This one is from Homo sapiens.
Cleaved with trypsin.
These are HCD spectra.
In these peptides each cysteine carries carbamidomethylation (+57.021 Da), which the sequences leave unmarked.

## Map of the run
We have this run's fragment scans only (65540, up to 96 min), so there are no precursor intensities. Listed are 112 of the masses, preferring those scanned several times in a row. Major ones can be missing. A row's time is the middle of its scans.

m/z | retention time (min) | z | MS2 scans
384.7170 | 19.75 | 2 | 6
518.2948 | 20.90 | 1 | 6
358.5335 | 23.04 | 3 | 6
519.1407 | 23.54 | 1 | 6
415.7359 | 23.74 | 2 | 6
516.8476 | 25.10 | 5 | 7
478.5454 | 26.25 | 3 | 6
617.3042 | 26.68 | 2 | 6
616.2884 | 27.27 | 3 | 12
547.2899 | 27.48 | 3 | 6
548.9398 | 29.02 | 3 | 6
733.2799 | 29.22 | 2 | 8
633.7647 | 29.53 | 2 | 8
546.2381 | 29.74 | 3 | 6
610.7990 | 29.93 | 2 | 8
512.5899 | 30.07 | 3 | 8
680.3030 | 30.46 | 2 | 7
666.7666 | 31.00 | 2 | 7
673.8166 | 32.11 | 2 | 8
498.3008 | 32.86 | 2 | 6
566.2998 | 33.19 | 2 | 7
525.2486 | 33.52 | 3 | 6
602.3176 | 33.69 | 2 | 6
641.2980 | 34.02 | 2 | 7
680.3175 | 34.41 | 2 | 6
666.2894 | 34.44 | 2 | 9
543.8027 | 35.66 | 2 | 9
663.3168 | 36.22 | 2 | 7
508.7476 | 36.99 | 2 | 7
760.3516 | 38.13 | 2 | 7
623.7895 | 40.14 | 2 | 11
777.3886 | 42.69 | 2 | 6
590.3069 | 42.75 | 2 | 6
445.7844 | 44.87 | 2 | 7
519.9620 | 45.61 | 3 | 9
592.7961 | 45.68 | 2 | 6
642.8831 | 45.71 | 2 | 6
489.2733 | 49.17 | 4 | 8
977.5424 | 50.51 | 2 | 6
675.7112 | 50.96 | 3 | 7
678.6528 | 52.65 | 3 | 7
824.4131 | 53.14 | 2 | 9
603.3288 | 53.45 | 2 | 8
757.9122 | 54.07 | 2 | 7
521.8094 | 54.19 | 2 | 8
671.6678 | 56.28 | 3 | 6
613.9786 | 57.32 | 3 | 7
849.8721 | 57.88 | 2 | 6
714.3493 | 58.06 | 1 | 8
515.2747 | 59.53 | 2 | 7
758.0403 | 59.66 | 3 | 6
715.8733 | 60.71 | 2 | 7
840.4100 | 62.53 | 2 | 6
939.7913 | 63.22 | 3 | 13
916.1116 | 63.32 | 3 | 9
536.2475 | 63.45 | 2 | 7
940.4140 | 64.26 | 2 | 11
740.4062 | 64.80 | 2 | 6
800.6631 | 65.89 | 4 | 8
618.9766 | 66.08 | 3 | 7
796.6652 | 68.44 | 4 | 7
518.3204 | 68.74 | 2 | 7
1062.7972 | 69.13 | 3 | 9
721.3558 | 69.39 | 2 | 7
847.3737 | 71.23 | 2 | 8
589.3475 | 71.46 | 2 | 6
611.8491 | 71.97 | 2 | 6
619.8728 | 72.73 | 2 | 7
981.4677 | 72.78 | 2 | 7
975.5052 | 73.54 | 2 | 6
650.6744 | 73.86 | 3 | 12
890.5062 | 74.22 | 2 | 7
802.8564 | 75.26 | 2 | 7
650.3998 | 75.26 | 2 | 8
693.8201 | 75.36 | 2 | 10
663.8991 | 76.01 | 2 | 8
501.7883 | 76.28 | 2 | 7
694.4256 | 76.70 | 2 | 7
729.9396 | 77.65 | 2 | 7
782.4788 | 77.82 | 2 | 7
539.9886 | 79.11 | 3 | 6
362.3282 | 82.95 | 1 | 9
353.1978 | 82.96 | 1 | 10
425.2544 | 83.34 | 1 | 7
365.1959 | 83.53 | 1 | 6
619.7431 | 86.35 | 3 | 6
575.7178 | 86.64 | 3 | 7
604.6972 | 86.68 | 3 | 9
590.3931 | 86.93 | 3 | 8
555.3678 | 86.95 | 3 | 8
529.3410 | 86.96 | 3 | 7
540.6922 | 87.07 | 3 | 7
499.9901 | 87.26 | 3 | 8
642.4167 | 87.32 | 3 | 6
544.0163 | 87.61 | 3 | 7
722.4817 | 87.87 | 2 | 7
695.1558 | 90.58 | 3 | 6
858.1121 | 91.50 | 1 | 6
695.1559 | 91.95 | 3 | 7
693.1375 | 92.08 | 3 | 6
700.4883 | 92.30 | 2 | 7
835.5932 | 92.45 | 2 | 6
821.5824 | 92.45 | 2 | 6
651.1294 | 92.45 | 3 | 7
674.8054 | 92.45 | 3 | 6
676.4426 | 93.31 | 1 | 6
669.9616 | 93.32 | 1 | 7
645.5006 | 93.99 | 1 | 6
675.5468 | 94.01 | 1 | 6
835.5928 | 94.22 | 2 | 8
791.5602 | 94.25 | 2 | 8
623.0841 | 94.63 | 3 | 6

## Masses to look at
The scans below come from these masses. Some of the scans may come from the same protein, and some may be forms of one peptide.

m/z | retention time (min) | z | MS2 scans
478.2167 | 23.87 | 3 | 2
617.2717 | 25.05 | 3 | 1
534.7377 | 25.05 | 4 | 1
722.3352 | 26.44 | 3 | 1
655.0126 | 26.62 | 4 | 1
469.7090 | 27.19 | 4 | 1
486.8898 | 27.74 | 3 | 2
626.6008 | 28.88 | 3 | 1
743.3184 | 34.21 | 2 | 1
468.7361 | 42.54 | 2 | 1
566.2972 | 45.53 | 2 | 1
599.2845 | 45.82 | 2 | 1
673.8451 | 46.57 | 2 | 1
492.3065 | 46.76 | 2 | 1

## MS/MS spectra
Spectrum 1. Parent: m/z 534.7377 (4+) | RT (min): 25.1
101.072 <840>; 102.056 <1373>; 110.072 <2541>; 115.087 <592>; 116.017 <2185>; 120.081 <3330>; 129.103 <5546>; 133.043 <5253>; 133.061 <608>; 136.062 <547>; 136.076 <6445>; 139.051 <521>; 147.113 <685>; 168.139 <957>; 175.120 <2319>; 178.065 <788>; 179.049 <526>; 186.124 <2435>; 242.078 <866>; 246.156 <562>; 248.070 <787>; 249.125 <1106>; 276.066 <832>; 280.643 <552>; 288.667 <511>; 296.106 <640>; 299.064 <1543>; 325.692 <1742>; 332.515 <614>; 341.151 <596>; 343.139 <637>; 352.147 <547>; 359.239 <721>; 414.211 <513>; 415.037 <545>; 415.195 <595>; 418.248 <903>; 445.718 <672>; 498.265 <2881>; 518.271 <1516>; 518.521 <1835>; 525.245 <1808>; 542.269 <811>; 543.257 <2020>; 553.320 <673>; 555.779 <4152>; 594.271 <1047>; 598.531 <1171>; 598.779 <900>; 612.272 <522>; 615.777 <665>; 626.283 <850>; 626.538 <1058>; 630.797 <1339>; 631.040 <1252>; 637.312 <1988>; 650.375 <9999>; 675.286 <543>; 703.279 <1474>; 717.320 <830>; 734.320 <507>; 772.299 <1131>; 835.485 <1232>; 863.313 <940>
Match: EREQCCYN[+0.9840]CGKPGHLAR - 99%
From: CCHC-type zinc finger nucleic acid binding protein (CNBP, P62633)
Peak identities: 650.375 -> y6; 136.076 -> imm. Y; 133.043 -> imm. C(cam); 555.779 -> y10²⁺; 498.265 -> y9²⁺; 110.072 -> imm. H; 186.124 -> internal GK; 175.120 -> y1; 543.257 -> b4; 637.312 -> y11²⁺; 525.245 -> b4-H2O; 325.692 -> y6²⁺; 703.279 -> b5; 102.056 -> a1; 835.485 -> y8; 863.313 -> b6; 418.248 -> y8²⁺; 101.072 -> imm. Q; 276.066 -> internal N[+0.9840]C; 717.320 -> y12²⁺; 248.070 -> internal N[+0.9840]C-CO; 359.239 -> y3; 553.320 -> y5; 343.139 -> b5-H2O²⁺; 332.515 -> y9³⁺; 415.195 -> b3; 246.156 -> y2; 352.147 -> b5²⁺; 675.286 -> a5; 414.211 -> internal REQ

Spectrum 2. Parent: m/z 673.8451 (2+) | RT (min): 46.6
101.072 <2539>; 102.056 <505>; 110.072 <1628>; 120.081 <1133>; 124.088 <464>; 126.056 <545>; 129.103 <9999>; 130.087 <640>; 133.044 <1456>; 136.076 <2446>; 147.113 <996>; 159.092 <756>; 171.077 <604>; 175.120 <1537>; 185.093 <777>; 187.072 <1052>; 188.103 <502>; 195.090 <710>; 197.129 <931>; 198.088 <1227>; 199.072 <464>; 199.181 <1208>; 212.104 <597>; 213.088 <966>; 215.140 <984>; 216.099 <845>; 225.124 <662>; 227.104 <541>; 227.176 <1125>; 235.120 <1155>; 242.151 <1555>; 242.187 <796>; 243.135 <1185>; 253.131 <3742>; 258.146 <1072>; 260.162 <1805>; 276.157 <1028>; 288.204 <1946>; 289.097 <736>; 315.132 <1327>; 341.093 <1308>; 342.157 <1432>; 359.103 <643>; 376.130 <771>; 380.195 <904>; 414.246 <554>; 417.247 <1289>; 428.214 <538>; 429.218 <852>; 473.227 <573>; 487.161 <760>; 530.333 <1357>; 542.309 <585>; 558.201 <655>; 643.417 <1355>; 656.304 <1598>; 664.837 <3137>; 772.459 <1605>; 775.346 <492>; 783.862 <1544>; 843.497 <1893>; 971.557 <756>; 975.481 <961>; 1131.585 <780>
Match: QSCQAEIIELR - 99%
From: Keratin, type I cuticular Ha4 (KRT34, O76011) (or a close relative), a common contaminant
Peak identities: 664.837 -> prec-H2O²⁺; 101.072 -> a1; 288.204 -> y2; 843.497 -> y7; 772.459 -> y6; 175.120 -> y1; 133.044 -> imm. C(cam); 530.333 -> y4; 643.417 -> y5; 417.247 -> y3; 198.088 -> b2-H2O; 216.099 -> b2; 1131.585 -> y9; 376.130 -> b3; 487.161 -> b4-NH3; 971.557 -> y8; 558.201 -> b5-NH3; 359.103 -> b3-NH3; 102.056 -> imm. E; 188.103 -> a2; 199.072 -> b2-NH3

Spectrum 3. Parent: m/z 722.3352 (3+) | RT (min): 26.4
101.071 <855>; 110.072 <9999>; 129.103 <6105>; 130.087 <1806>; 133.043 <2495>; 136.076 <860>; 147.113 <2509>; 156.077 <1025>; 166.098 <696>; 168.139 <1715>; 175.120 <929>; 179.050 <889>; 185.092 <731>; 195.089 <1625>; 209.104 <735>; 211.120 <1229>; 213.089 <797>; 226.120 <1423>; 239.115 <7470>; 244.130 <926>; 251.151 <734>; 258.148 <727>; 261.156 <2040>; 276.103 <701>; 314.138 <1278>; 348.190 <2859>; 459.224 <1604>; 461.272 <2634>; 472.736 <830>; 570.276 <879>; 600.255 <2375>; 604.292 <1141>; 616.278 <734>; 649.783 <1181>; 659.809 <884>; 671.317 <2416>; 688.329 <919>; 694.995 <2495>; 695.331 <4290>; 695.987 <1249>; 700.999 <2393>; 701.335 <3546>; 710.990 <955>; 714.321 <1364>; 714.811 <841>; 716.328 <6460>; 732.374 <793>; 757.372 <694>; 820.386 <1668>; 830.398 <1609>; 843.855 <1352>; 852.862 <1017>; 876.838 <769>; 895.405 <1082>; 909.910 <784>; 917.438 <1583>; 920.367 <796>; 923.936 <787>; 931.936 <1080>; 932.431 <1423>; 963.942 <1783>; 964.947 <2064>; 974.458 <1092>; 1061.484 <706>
Match: HTHIDKPDCSGPPM[+15.9949]DISNK - 99%
From: Transmembrane 9 superfamily member 2 (TM9SF2, Q99805)
Peak identities: 110.072 -> imm. H; 239.115 -> b2; 716.328 -> prec-H2O³⁺; 129.103 -> y1-H2O; 701.335 -> prec-CH4SO³⁺ M+1; 348.190 -> y3; 461.272 -> y4; 147.113 -> y1; 133.043 -> imm. C(cam); 700.999 -> prec-CH4SO³⁺; 261.156 -> y2; 130.087 -> y1-NH3; 963.942 -> y17²⁺; 820.386 -> y7; 459.224 -> y8²⁺; 917.438 -> y8; 932.431 -> y17-CH4SO²⁺ M+1; 843.855 -> b15-H2O²⁺; 211.120 -> a2; 604.292 -> b5; 974.458 -> y9; 895.405 -> y16²⁺; 931.936 -> y17-CH4SO²⁺; 852.862 -> b15²⁺; 244.130 -> y2-NH3; 472.736 -> b8²⁺; 213.089 -> internal PD; 732.374 -> b6; 251.151 -> internal HI; 185.092 -> internal PD-CO; 1061.484 -> y10

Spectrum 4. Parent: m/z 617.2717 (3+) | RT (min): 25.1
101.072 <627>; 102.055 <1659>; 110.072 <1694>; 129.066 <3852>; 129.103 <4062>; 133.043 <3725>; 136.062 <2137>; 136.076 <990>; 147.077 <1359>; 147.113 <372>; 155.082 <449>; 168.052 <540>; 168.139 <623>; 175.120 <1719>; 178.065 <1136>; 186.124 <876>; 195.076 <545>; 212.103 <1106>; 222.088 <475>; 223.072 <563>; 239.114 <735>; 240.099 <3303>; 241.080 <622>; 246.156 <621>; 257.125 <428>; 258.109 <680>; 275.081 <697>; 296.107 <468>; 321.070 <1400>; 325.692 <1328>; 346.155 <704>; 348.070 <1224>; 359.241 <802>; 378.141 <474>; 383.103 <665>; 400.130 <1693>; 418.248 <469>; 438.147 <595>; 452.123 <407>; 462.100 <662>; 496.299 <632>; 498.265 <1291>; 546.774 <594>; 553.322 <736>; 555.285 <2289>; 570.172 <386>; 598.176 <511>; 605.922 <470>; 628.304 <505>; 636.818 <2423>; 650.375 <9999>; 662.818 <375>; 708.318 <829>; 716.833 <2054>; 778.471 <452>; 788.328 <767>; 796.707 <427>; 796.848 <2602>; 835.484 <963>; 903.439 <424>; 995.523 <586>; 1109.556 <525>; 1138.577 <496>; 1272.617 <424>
Against scan 1, the neutral mass is about 286.13 Da lighter. Shared peaks include that scan's y2, y3, y5, y6, y6²⁺, y8, y8²⁺ and y9²⁺.
Match: EQCCYNCGKPGHLAR - 99%
From: CCHC-type zinc finger nucleic acid binding protein (CNBP, P62633)
Peak identities: 650.375 -> y6; 133.043 -> imm. C(cam); 240.099 -> b2-H2O; 796.848 -> y13²⁺; 636.818 -> y11²⁺; 555.285 -> y10²⁺; 716.833 -> y12²⁺; 175.120 -> y1; 110.072 -> imm. H; 400.130 -> b3-H2O; 102.055 -> a1; 321.070 -> internal CC; 325.692 -> y6²⁺; 498.265 -> y9²⁺; 136.076 -> imm. Y; 835.484 -> y8; 186.124 -> internal GK; 708.318 -> y12-NH3²⁺; 359.241 -> y3; 788.328 -> y13-NH3²⁺; 553.322 -> y5; 346.155 -> internal CGK; 275.081 -> internal NC; 258.109 -> b2; 496.299 -> y4; 101.072 -> imm. Q; 241.080 -> b2-NH3; 246.156 -> y2; 438.147 -> internal CYN; 546.774 -> y10-NH3²⁺; 995.523 -> y9; 1109.556 -> y10; 598.176 -> internal CCYN; 628.304 -> y11-NH3²⁺; 418.248 -> y8²⁺; 778.471 -> y7; 155.082 -> internal PG

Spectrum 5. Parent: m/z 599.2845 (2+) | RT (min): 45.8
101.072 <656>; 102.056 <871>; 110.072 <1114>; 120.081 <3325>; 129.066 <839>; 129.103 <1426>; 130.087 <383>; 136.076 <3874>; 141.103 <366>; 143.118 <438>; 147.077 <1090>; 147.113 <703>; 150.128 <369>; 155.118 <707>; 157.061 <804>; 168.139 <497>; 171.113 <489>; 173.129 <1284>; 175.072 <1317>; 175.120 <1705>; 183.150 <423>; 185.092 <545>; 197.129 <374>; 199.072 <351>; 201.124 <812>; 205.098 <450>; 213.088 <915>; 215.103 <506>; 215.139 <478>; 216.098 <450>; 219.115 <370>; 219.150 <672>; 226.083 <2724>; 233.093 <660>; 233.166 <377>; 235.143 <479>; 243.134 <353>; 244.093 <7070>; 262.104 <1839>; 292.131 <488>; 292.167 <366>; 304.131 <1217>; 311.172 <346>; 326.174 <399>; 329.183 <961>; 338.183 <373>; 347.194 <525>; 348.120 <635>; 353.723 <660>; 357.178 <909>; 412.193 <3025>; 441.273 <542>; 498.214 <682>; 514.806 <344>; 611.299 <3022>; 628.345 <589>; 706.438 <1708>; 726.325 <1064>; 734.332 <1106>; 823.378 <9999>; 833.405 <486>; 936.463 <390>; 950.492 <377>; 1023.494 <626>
Match: SSSLPDICYR - 99%
From: CCHC-type zinc finger nucleic acid binding protein (CNBP, P62633)
Peak identities: 823.378 -> y6; 244.093 -> b3-H2O; 136.076 -> imm. Y; 412.193 -> y6²⁺; 611.299 -> y4; 262.104 -> b3; 175.120 -> y1; 175.072 -> b2; 173.129 -> internal SL-CO; 147.077 -> a2; 726.325 -> y5; 213.088 -> internal PD; 357.178 -> b4-H2O; 201.124 -> internal SL; 157.061 -> b2-H2O; 498.214 -> y3; 1023.494 -> y8; 185.092 -> internal PD-CO; 326.174 -> internal LPD; 936.463 -> y7; 338.183 -> y2

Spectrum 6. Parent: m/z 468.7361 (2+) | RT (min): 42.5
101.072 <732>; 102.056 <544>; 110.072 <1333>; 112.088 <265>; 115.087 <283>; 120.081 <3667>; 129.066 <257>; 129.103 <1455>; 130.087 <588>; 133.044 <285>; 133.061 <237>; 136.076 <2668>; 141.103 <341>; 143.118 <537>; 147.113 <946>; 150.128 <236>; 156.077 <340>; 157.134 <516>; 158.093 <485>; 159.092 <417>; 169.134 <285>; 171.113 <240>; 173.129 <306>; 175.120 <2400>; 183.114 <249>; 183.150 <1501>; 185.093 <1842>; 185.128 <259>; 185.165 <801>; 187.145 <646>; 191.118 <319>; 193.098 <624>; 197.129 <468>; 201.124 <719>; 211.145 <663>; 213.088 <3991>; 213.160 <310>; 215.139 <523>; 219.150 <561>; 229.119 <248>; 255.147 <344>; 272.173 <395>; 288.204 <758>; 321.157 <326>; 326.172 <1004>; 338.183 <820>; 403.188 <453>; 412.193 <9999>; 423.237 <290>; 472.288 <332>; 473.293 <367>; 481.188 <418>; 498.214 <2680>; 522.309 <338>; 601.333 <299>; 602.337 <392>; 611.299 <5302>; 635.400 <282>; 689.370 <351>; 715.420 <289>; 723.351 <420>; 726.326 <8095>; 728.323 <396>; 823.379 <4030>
Relative to scan 5, the neutral mass is about 261.10 Da lighter. Shared peaks include scan 5's y1, y2, y3, y4, y5, y6 and y6²⁺.
Match: LPDICYR - 99%
From: CCHC-type zinc finger nucleic acid binding protein (CNBP, P62633)
Peak identities: 412.193 -> y6²⁺; 726.326 -> y5; 611.299 -> y4; 823.379 -> y6; 213.088 -> internal PD; 498.214 -> y3; 136.076 -> imm. Y; 175.120 -> y1; 185.093 -> internal PD-CO; 183.150 -> a2; 326.172 -> b3; 338.183 -> y2; 201.124 -> internal DI-CO; 211.145 -> b2; 158.093 -> y1-NH3; 403.188 -> y6-H2O²⁺; 481.188 -> y3-NH3; 321.157 -> y2-NH3; 133.044 -> imm. C(cam); 112.088 -> imm. R-NH3; 229.119 -> internal DI

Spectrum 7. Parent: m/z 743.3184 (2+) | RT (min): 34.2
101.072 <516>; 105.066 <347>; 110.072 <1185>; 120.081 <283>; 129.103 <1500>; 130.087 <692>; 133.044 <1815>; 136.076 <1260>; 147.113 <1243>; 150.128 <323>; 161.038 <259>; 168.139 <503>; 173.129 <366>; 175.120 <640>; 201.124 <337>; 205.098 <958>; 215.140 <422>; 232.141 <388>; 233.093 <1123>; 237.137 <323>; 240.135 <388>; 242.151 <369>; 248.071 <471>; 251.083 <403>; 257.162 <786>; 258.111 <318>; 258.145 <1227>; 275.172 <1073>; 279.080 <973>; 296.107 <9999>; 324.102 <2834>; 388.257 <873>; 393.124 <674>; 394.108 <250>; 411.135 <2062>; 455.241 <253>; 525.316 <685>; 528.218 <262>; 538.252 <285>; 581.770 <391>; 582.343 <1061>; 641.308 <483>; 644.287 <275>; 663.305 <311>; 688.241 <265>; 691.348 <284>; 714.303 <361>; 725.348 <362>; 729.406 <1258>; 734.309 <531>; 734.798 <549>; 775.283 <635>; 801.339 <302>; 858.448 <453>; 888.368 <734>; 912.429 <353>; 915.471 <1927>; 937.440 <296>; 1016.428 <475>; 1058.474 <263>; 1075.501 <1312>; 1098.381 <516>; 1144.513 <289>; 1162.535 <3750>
Match: CYSCGEFGHIQK - 99%
From: CCHC-type zinc finger nucleic acid binding protein (CNBP, P62633)
Peak identities: 296.107 -> a2; 1162.535 -> y10; 324.102 -> b2; 411.135 -> b3; 915.471 -> y8; 133.044 -> a1; 129.103 -> y1-H2O; 1075.501 -> y9; 136.076 -> imm. Y; 729.406 -> y6; 147.113 -> y1; 258.145 -> y2-NH3; 110.072 -> imm. H; 275.172 -> y2; 582.343 -> y5; 205.098 -> internal FG; 388.257 -> y3; 257.162 -> y2-H2O; 130.087 -> y1-NH3; 525.316 -> y4; 393.124 -> b3-H2O; 734.798 -> prec-NH3²⁺; 734.309 -> prec-H2O²⁺; 101.072 -> imm. Q; 1098.381 -> b9; 248.071 -> internal SC; 858.448 -> y7; 581.770 -> y10²⁺; 242.151 -> internal IQ; 663.305 -> y11²⁺; 1144.513 -> y10-H2O; 538.252 -> y9²⁺; 120.081 -> imm. F; 1058.474 -> y9-NH3; 455.241 -> internal FGHI

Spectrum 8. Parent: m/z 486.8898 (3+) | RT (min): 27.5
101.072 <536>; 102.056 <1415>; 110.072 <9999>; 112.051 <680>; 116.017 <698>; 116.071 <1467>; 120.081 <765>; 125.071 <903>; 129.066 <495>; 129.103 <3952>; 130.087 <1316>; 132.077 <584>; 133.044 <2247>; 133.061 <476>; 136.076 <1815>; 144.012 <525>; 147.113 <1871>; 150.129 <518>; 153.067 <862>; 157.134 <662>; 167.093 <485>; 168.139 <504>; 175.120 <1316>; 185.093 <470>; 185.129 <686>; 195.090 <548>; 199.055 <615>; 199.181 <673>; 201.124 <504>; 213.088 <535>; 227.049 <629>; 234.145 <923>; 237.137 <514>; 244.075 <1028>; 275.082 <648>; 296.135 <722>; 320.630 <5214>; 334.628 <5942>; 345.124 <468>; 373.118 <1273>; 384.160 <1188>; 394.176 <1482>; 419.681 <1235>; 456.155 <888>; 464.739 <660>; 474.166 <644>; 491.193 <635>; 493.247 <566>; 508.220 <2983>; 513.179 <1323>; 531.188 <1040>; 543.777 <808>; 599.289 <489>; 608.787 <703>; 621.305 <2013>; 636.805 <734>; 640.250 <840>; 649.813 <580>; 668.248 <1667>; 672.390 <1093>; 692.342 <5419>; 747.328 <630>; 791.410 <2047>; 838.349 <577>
Match: [+26.0157]-CGETGHVAINCSK - 90%
From: CCHC-type zinc finger nucleic acid binding protein (CNBP, P62633)
Peak identities: 110.072 -> imm. H; 334.628 -> b6²⁺; 692.342 -> y6; 129.103 -> y1-H2O; 508.220 -> y4; 133.044 -> imm. C(cam); 791.410 -> y7; 621.305 -> y5; 147.113 -> y1; 668.248 -> b6; 394.176 -> y3; 102.056 -> imm. E; 513.179 -> b5-H2O; 130.087 -> y1-NH3; 373.118 -> b3; 419.681 -> b8²⁺; 384.160 -> b7²⁺; 531.188 -> b5; 244.075 -> b2; 234.145 -> y2; 456.155 -> b4-H2O; 640.250 -> a6; 543.777 -> y10²⁺; 636.805 -> y12²⁺; 296.135 -> internal TGH; 185.129 -> internal AI; 157.134 -> internal AI-CO; 464.739 -> y8²⁺; 275.082 -> internal NC; 474.166 -> b4; 491.193 -> y4-NH3; 838.349 -> b8; 493.247 -> y9²⁺; 195.090 -> internal GH; 237.137 -> internal HV; 599.289 -> y11-H2O²⁺; 167.093 -> internal GH-CO; 345.124 -> a3

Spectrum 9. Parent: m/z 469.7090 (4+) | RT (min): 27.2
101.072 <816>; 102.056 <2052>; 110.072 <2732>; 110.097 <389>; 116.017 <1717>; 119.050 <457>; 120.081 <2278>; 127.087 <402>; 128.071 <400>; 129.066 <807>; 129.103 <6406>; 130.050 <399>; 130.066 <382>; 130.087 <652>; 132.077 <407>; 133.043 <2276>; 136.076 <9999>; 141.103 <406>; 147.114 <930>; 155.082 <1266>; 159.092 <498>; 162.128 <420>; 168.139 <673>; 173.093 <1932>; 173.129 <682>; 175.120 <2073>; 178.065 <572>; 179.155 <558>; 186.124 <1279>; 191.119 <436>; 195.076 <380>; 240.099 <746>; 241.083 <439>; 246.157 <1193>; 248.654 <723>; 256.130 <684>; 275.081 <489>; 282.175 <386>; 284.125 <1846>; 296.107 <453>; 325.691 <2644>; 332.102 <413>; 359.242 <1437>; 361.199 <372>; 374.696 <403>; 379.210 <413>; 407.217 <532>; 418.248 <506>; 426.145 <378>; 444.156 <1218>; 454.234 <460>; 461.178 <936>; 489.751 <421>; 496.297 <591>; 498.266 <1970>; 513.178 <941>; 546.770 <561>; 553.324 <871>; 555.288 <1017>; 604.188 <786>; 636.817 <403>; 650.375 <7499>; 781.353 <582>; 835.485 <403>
Compared with scan 4, this peptide measures about 26.01 Da heavier. The peaks in common include that scan's y5, y6, y6²⁺, y8, y8²⁺, y9²⁺, y10²⁺ and y11²⁺. Moved by the same mass: scan 4's b2 to 284.125.
Match: [+26.0157]-EQCCYNCGKPGHLAR - 90%
From: CCHC-type zinc finger nucleic acid binding protein (CNBP, P62633)
Peak identities: 136.076 -> imm. Y; 650.375 -> y6; 110.072 -> imm. H; 325.691 -> y6²⁺; 133.043 -> imm. C(cam); 175.120 -> y1; 102.056 -> imm. E; 498.266 -> y9²⁺; 284.125 -> b2; 359.242 -> y3; 186.124 -> internal GK; 155.082 -> internal PG; 444.156 -> b3; 246.157 -> y2; 555.288 -> y10²⁺; 553.324 -> y5; 101.072 -> imm. Q; 604.188 -> b4; 248.654 -> y4²⁺; 256.130 -> a2; 496.297 -> y4; 546.770 -> y10-NH3²⁺; 418.248 -> y8²⁺; 275.081 -> internal NC; 489.751 -> y9-NH3²⁺; 379.210 -> internal GHLA; 332.102 -> internal NCG; 636.817 -> y11²⁺; 835.485 -> y8; 127.087 -> internal PG-CO; 128.071 -> a1; 426.145 -> b3-H2O

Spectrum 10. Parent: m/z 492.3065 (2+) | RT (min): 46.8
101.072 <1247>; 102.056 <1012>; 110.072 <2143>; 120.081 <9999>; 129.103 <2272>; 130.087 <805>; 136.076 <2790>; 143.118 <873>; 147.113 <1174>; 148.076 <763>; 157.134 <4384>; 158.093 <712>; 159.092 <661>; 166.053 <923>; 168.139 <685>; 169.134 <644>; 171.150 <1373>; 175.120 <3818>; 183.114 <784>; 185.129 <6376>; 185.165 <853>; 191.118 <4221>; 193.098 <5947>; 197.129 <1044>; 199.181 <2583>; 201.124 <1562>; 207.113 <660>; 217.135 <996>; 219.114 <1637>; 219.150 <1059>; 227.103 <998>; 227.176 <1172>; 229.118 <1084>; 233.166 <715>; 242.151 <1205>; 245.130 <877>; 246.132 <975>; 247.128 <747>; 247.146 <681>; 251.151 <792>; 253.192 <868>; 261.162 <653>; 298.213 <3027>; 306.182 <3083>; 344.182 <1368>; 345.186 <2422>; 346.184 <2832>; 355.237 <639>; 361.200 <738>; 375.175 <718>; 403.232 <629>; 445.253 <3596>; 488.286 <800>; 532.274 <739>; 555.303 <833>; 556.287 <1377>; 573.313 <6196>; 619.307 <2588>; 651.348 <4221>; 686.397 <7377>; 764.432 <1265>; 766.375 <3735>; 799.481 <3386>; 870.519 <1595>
Match: LAILQVGNR - 99%
From: C-1-tetrahydrofolate synthase, cytoplasmic (MTHFD1, P11586)
Peak identities: 686.397 -> y6; 185.129 -> b2; 573.313 -> y5; 157.134 -> a2; 175.120 -> y1; 445.253 -> y4; 799.481 -> y7; 298.213 -> b3; 346.184 -> y3; 870.519 -> y8; 556.287 -> y5-NH3; 101.072 -> imm. Q; 158.093 -> y1-NH3; 355.237 -> internal ILQ
Looks chimeric with: AFFSEVER (2+, m/z 492.75): 219.114 -> b2; 403.232 -> y3; 532.274 -> y4; 619.307 -> y5; 766.375 -> y6

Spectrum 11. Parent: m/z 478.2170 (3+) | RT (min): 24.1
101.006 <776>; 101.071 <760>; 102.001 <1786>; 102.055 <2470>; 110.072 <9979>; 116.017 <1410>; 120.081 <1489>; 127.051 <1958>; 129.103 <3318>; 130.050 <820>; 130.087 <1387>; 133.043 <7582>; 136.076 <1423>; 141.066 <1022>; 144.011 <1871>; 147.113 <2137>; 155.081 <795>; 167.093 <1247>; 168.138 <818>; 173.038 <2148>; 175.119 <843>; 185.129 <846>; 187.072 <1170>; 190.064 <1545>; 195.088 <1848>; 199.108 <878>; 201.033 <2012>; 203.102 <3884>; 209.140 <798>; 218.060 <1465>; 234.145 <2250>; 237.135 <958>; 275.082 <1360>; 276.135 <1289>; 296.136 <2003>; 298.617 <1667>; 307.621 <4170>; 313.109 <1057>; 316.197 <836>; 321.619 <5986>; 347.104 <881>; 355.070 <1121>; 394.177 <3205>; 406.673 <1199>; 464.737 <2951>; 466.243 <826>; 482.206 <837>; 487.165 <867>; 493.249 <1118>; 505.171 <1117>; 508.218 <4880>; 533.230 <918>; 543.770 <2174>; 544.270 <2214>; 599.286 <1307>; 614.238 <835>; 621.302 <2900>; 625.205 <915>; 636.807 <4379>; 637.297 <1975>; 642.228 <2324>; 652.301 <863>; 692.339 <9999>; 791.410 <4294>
Compared with scan 8, this peptide measures about 26.02 Da lighter. Recurring here: scan 8's y4, y5, y6, y7, y8²⁺, y9²⁺, y10²⁺ and y12²⁺. Moved by the same mass, divided by the ion's charge: scan 8's b2 to 218.060, b3 to 347.104, b5 to 505.171, b6 to 642.228, b6²⁺ to 321.619.
Match: CGETGHVAINCSK - 99%
From: CCHC-type zinc finger nucleic acid binding protein (CNBP, P62633)
Peak identities: 692.339 -> y6; 110.072 -> imm. H; 133.043 -> a1; 321.619 -> b6²⁺; 508.218 -> y4; 636.807 -> y12²⁺; 791.410 -> y7; 129.103 -> y1-H2O; 394.177 -> y3; 464.737 -> y8²⁺; 621.302 -> y5; 102.055 -> imm. E; 642.228 -> b6; 234.145 -> y2; 544.270 -> y10²⁺ M+1; 543.770 -> y10²⁺; 147.113 -> y1; 296.136 -> internal TGH; 195.088 -> internal GH; 190.064 -> a2; 218.060 -> b2; 130.087 -> y1-NH3; 275.082 -> internal NC; 599.286 -> y11-H2O²⁺; 167.093 -> internal GH-CO; 406.673 -> b8²⁺; 187.072 -> internal GE; 493.249 -> y9²⁺; 505.171 -> b5; 237.135 -> internal HV; 347.104 -> b3; 487.165 -> b5-H2O; 185.129 -> internal AI; 614.238 -> a6; 209.140 -> internal HV-CO

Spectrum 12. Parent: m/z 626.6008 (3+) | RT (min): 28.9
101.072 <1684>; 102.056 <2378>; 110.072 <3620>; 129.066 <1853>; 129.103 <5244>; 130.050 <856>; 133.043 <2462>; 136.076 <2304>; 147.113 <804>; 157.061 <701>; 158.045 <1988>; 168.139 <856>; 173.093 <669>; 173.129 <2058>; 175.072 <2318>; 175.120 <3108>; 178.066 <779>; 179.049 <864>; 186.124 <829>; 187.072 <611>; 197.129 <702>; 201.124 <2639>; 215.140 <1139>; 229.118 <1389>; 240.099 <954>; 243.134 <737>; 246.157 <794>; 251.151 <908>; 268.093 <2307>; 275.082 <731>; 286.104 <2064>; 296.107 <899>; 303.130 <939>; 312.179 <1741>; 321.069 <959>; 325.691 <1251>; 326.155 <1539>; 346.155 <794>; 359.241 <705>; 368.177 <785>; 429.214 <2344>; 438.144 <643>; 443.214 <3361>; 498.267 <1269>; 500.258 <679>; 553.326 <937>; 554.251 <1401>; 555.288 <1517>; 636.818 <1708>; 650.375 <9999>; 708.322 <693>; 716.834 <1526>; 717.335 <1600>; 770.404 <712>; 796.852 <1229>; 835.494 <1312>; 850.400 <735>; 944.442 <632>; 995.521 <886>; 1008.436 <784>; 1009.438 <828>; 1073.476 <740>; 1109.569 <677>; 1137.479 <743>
Relative to scan 4, the neutral mass is about 27.99 Da heavier. Recurring here: that scan's y8, y9, y9²⁺, y10, y10²⁺, y11²⁺, y12²⁺ and y13²⁺. Moved by the same mass: that scan's b2 to 286.104.
Match: [+27.9949]-EQCCYNCGKPGHLAR - 85% or something unlisted - 15%
From: CCHC-type zinc finger nucleic acid binding protein (CNBP, P62633)
Peak identities: 650.375 -> y6; 110.072 -> imm. H; 175.120 -> y1; 133.043 -> imm. C(cam); 102.056 -> imm. E; 268.093 -> b2-H2O; 136.076 -> imm. Y; 286.104 -> b2; 158.045 -> b1; 636.818 -> y11²⁺; 101.072 -> imm. Q; 717.335 -> y12²⁺ M+1; 716.834 -> y12²⁺; 555.288 -> y10²⁺; 835.494 -> y8; 498.267 -> y9²⁺; 325.691 -> y6²⁺; 796.852 -> y13²⁺; 321.069 -> internal CC; 553.326 -> y5; 251.151 -> internal HL; 995.521 -> y9; 130.050 -> a1; 186.124 -> internal GK; 246.157 -> y2; 346.155 -> internal CGK; 275.082 -> internal NC; 359.241 -> y3; 708.322 -> y12-NH3²⁺; 1109.569 -> y10; 438.144 -> internal CYN

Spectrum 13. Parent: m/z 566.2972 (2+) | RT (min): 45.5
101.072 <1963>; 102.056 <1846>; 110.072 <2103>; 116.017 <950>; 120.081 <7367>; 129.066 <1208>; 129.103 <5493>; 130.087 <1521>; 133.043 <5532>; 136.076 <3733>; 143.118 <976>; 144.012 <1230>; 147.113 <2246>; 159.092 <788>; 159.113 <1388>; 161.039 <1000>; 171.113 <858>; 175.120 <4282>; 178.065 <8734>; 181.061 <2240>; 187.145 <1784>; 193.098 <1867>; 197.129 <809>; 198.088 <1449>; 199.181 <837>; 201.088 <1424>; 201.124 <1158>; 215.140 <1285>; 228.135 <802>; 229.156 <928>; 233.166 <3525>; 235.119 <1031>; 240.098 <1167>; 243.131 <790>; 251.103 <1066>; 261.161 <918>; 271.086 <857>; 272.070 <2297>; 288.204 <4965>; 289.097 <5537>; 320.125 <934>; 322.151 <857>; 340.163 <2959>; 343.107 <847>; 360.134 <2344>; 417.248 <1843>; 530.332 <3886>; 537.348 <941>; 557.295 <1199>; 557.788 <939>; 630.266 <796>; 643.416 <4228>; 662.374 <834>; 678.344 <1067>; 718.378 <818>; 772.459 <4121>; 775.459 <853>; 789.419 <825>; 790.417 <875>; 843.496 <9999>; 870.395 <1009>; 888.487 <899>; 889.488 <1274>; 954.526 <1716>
Relative to scan 2, the neutral mass is about 215.10 Da lighter. Shared peaks include that scan's y1, y2, y3, y4, y5, y6 and y7.
Match: CQAEIIELR - 99%
From: Keratin, type I cuticular Ha4 (KRT34, O76011) (or a close relative), a common contaminant
Peak identities: 843.496 -> y7; 289.097 -> b2; 133.043 -> a1; 288.204 -> y2; 175.120 -> y1; 643.416 -> y5; 772.459 -> y6; 530.332 -> y4; 360.134 -> b3; 272.070 -> b2-NH3; 101.072 -> imm. Q; 102.056 -> imm. E; 417.248 -> y3; 954.526 -> y8-NH3; 201.088 -> internal AE; 557.295 -> prec-H2O²⁺; 557.788 -> prec-NH3²⁺; 271.086 -> b2-H2O; 343.107 -> b3-NH3

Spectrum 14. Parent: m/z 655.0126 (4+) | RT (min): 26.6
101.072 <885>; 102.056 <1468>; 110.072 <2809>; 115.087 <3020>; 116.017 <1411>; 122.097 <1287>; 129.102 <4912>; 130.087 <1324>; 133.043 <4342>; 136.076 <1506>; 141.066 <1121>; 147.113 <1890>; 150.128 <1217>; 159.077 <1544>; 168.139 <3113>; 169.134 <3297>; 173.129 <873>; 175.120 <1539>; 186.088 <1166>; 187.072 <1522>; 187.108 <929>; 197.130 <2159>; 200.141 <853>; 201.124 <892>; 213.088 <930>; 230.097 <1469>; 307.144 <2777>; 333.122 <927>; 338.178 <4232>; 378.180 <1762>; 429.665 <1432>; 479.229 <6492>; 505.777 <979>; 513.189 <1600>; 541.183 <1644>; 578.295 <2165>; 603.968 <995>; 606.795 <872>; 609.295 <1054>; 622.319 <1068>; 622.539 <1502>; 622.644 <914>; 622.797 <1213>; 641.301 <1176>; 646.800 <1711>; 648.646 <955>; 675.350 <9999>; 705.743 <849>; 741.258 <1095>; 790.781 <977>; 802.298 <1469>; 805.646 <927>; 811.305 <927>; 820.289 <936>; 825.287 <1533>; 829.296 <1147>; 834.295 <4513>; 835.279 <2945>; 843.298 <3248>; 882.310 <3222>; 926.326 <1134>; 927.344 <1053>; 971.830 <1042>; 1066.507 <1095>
Match: ADCGHPCM[+15.9949]APCHTSSPCPVTACK - 90%
From: Transcriptional repressor NF-X1 (NFX1, Q12986)
Peak identities: 675.350 -> y6; 479.229 -> y4; 129.102 -> y1-H2O; 834.295 -> b15-H2O²⁺; 133.043 -> imm. C(cam); 338.178 -> y6²⁺; 169.134 -> internal PV-CO; 843.298 -> b15²⁺; 110.072 -> imm. H; 307.144 -> y2; 578.295 -> y5; 197.130 -> internal PV; 147.113 -> y1; 378.180 -> y3; 541.183 -> b5; 513.189 -> a5; 159.077 -> a2; 187.072 -> b2; 130.087 -> y1-NH3; 790.781 -> b14-H2O²⁺; 333.122 -> internal TAC; 201.124 -> internal VT; 173.129 -> internal VT-CO; 705.743 -> b12²⁺

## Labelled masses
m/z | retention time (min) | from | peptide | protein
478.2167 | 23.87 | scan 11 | CGETGHVAINCSK | CNBP
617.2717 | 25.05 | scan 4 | EQCCYNCGKPGHLAR | CNBP
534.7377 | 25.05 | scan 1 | EREQCCYN[+0.9840]CGKPGHLAR | CNBP
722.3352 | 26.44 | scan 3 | HTHIDKPDCSGPPM[+15.9949]DISNK | TM9SF2
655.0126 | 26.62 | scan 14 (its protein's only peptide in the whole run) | ADCGHPCM[+15.9949]APCHTSSPCPVTACK | NFX1 (rests on one peptide)
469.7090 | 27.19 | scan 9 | [+26.0157]-EQCCYNCGKPGHLAR | CNBP
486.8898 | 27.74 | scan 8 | [+26.0157]-CGETGHVAINCSK | CNBP
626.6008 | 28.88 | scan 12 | [+27.9949]-EQCCYNCGKPGHLAR | CNBP
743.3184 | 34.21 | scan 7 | CYSCGEFGHIQK | CNBP
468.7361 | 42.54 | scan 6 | LPDICYR | CNBP
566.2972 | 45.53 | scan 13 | CQAEIIELR | KRT34 (or a close relative), a contaminant
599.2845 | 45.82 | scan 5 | SSSLPDICYR | CNBP
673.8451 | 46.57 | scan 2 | QSCQAEIIELR | KRT34 (or a close relative), a contaminant
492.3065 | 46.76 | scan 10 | LAILQVGNR | MTHFD1

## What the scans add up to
- Scans 1, 4, 5, 6, 7, 8, 9, 11 and 12: 6 peptides of CCHC-type zinc finger nucleic acid binding protein (CNBP, P62633). These scans cover residues 47-56, 93-109, 119-130 and 140-152 of its 177 residues.
- Scans 2 and 13: 2 peptides of Keratin, type I cuticular Ha4 (KRT34, O76011), a common contaminant. These scans cover residues 266-276 of its 394 residues. Each could also come from a close relative.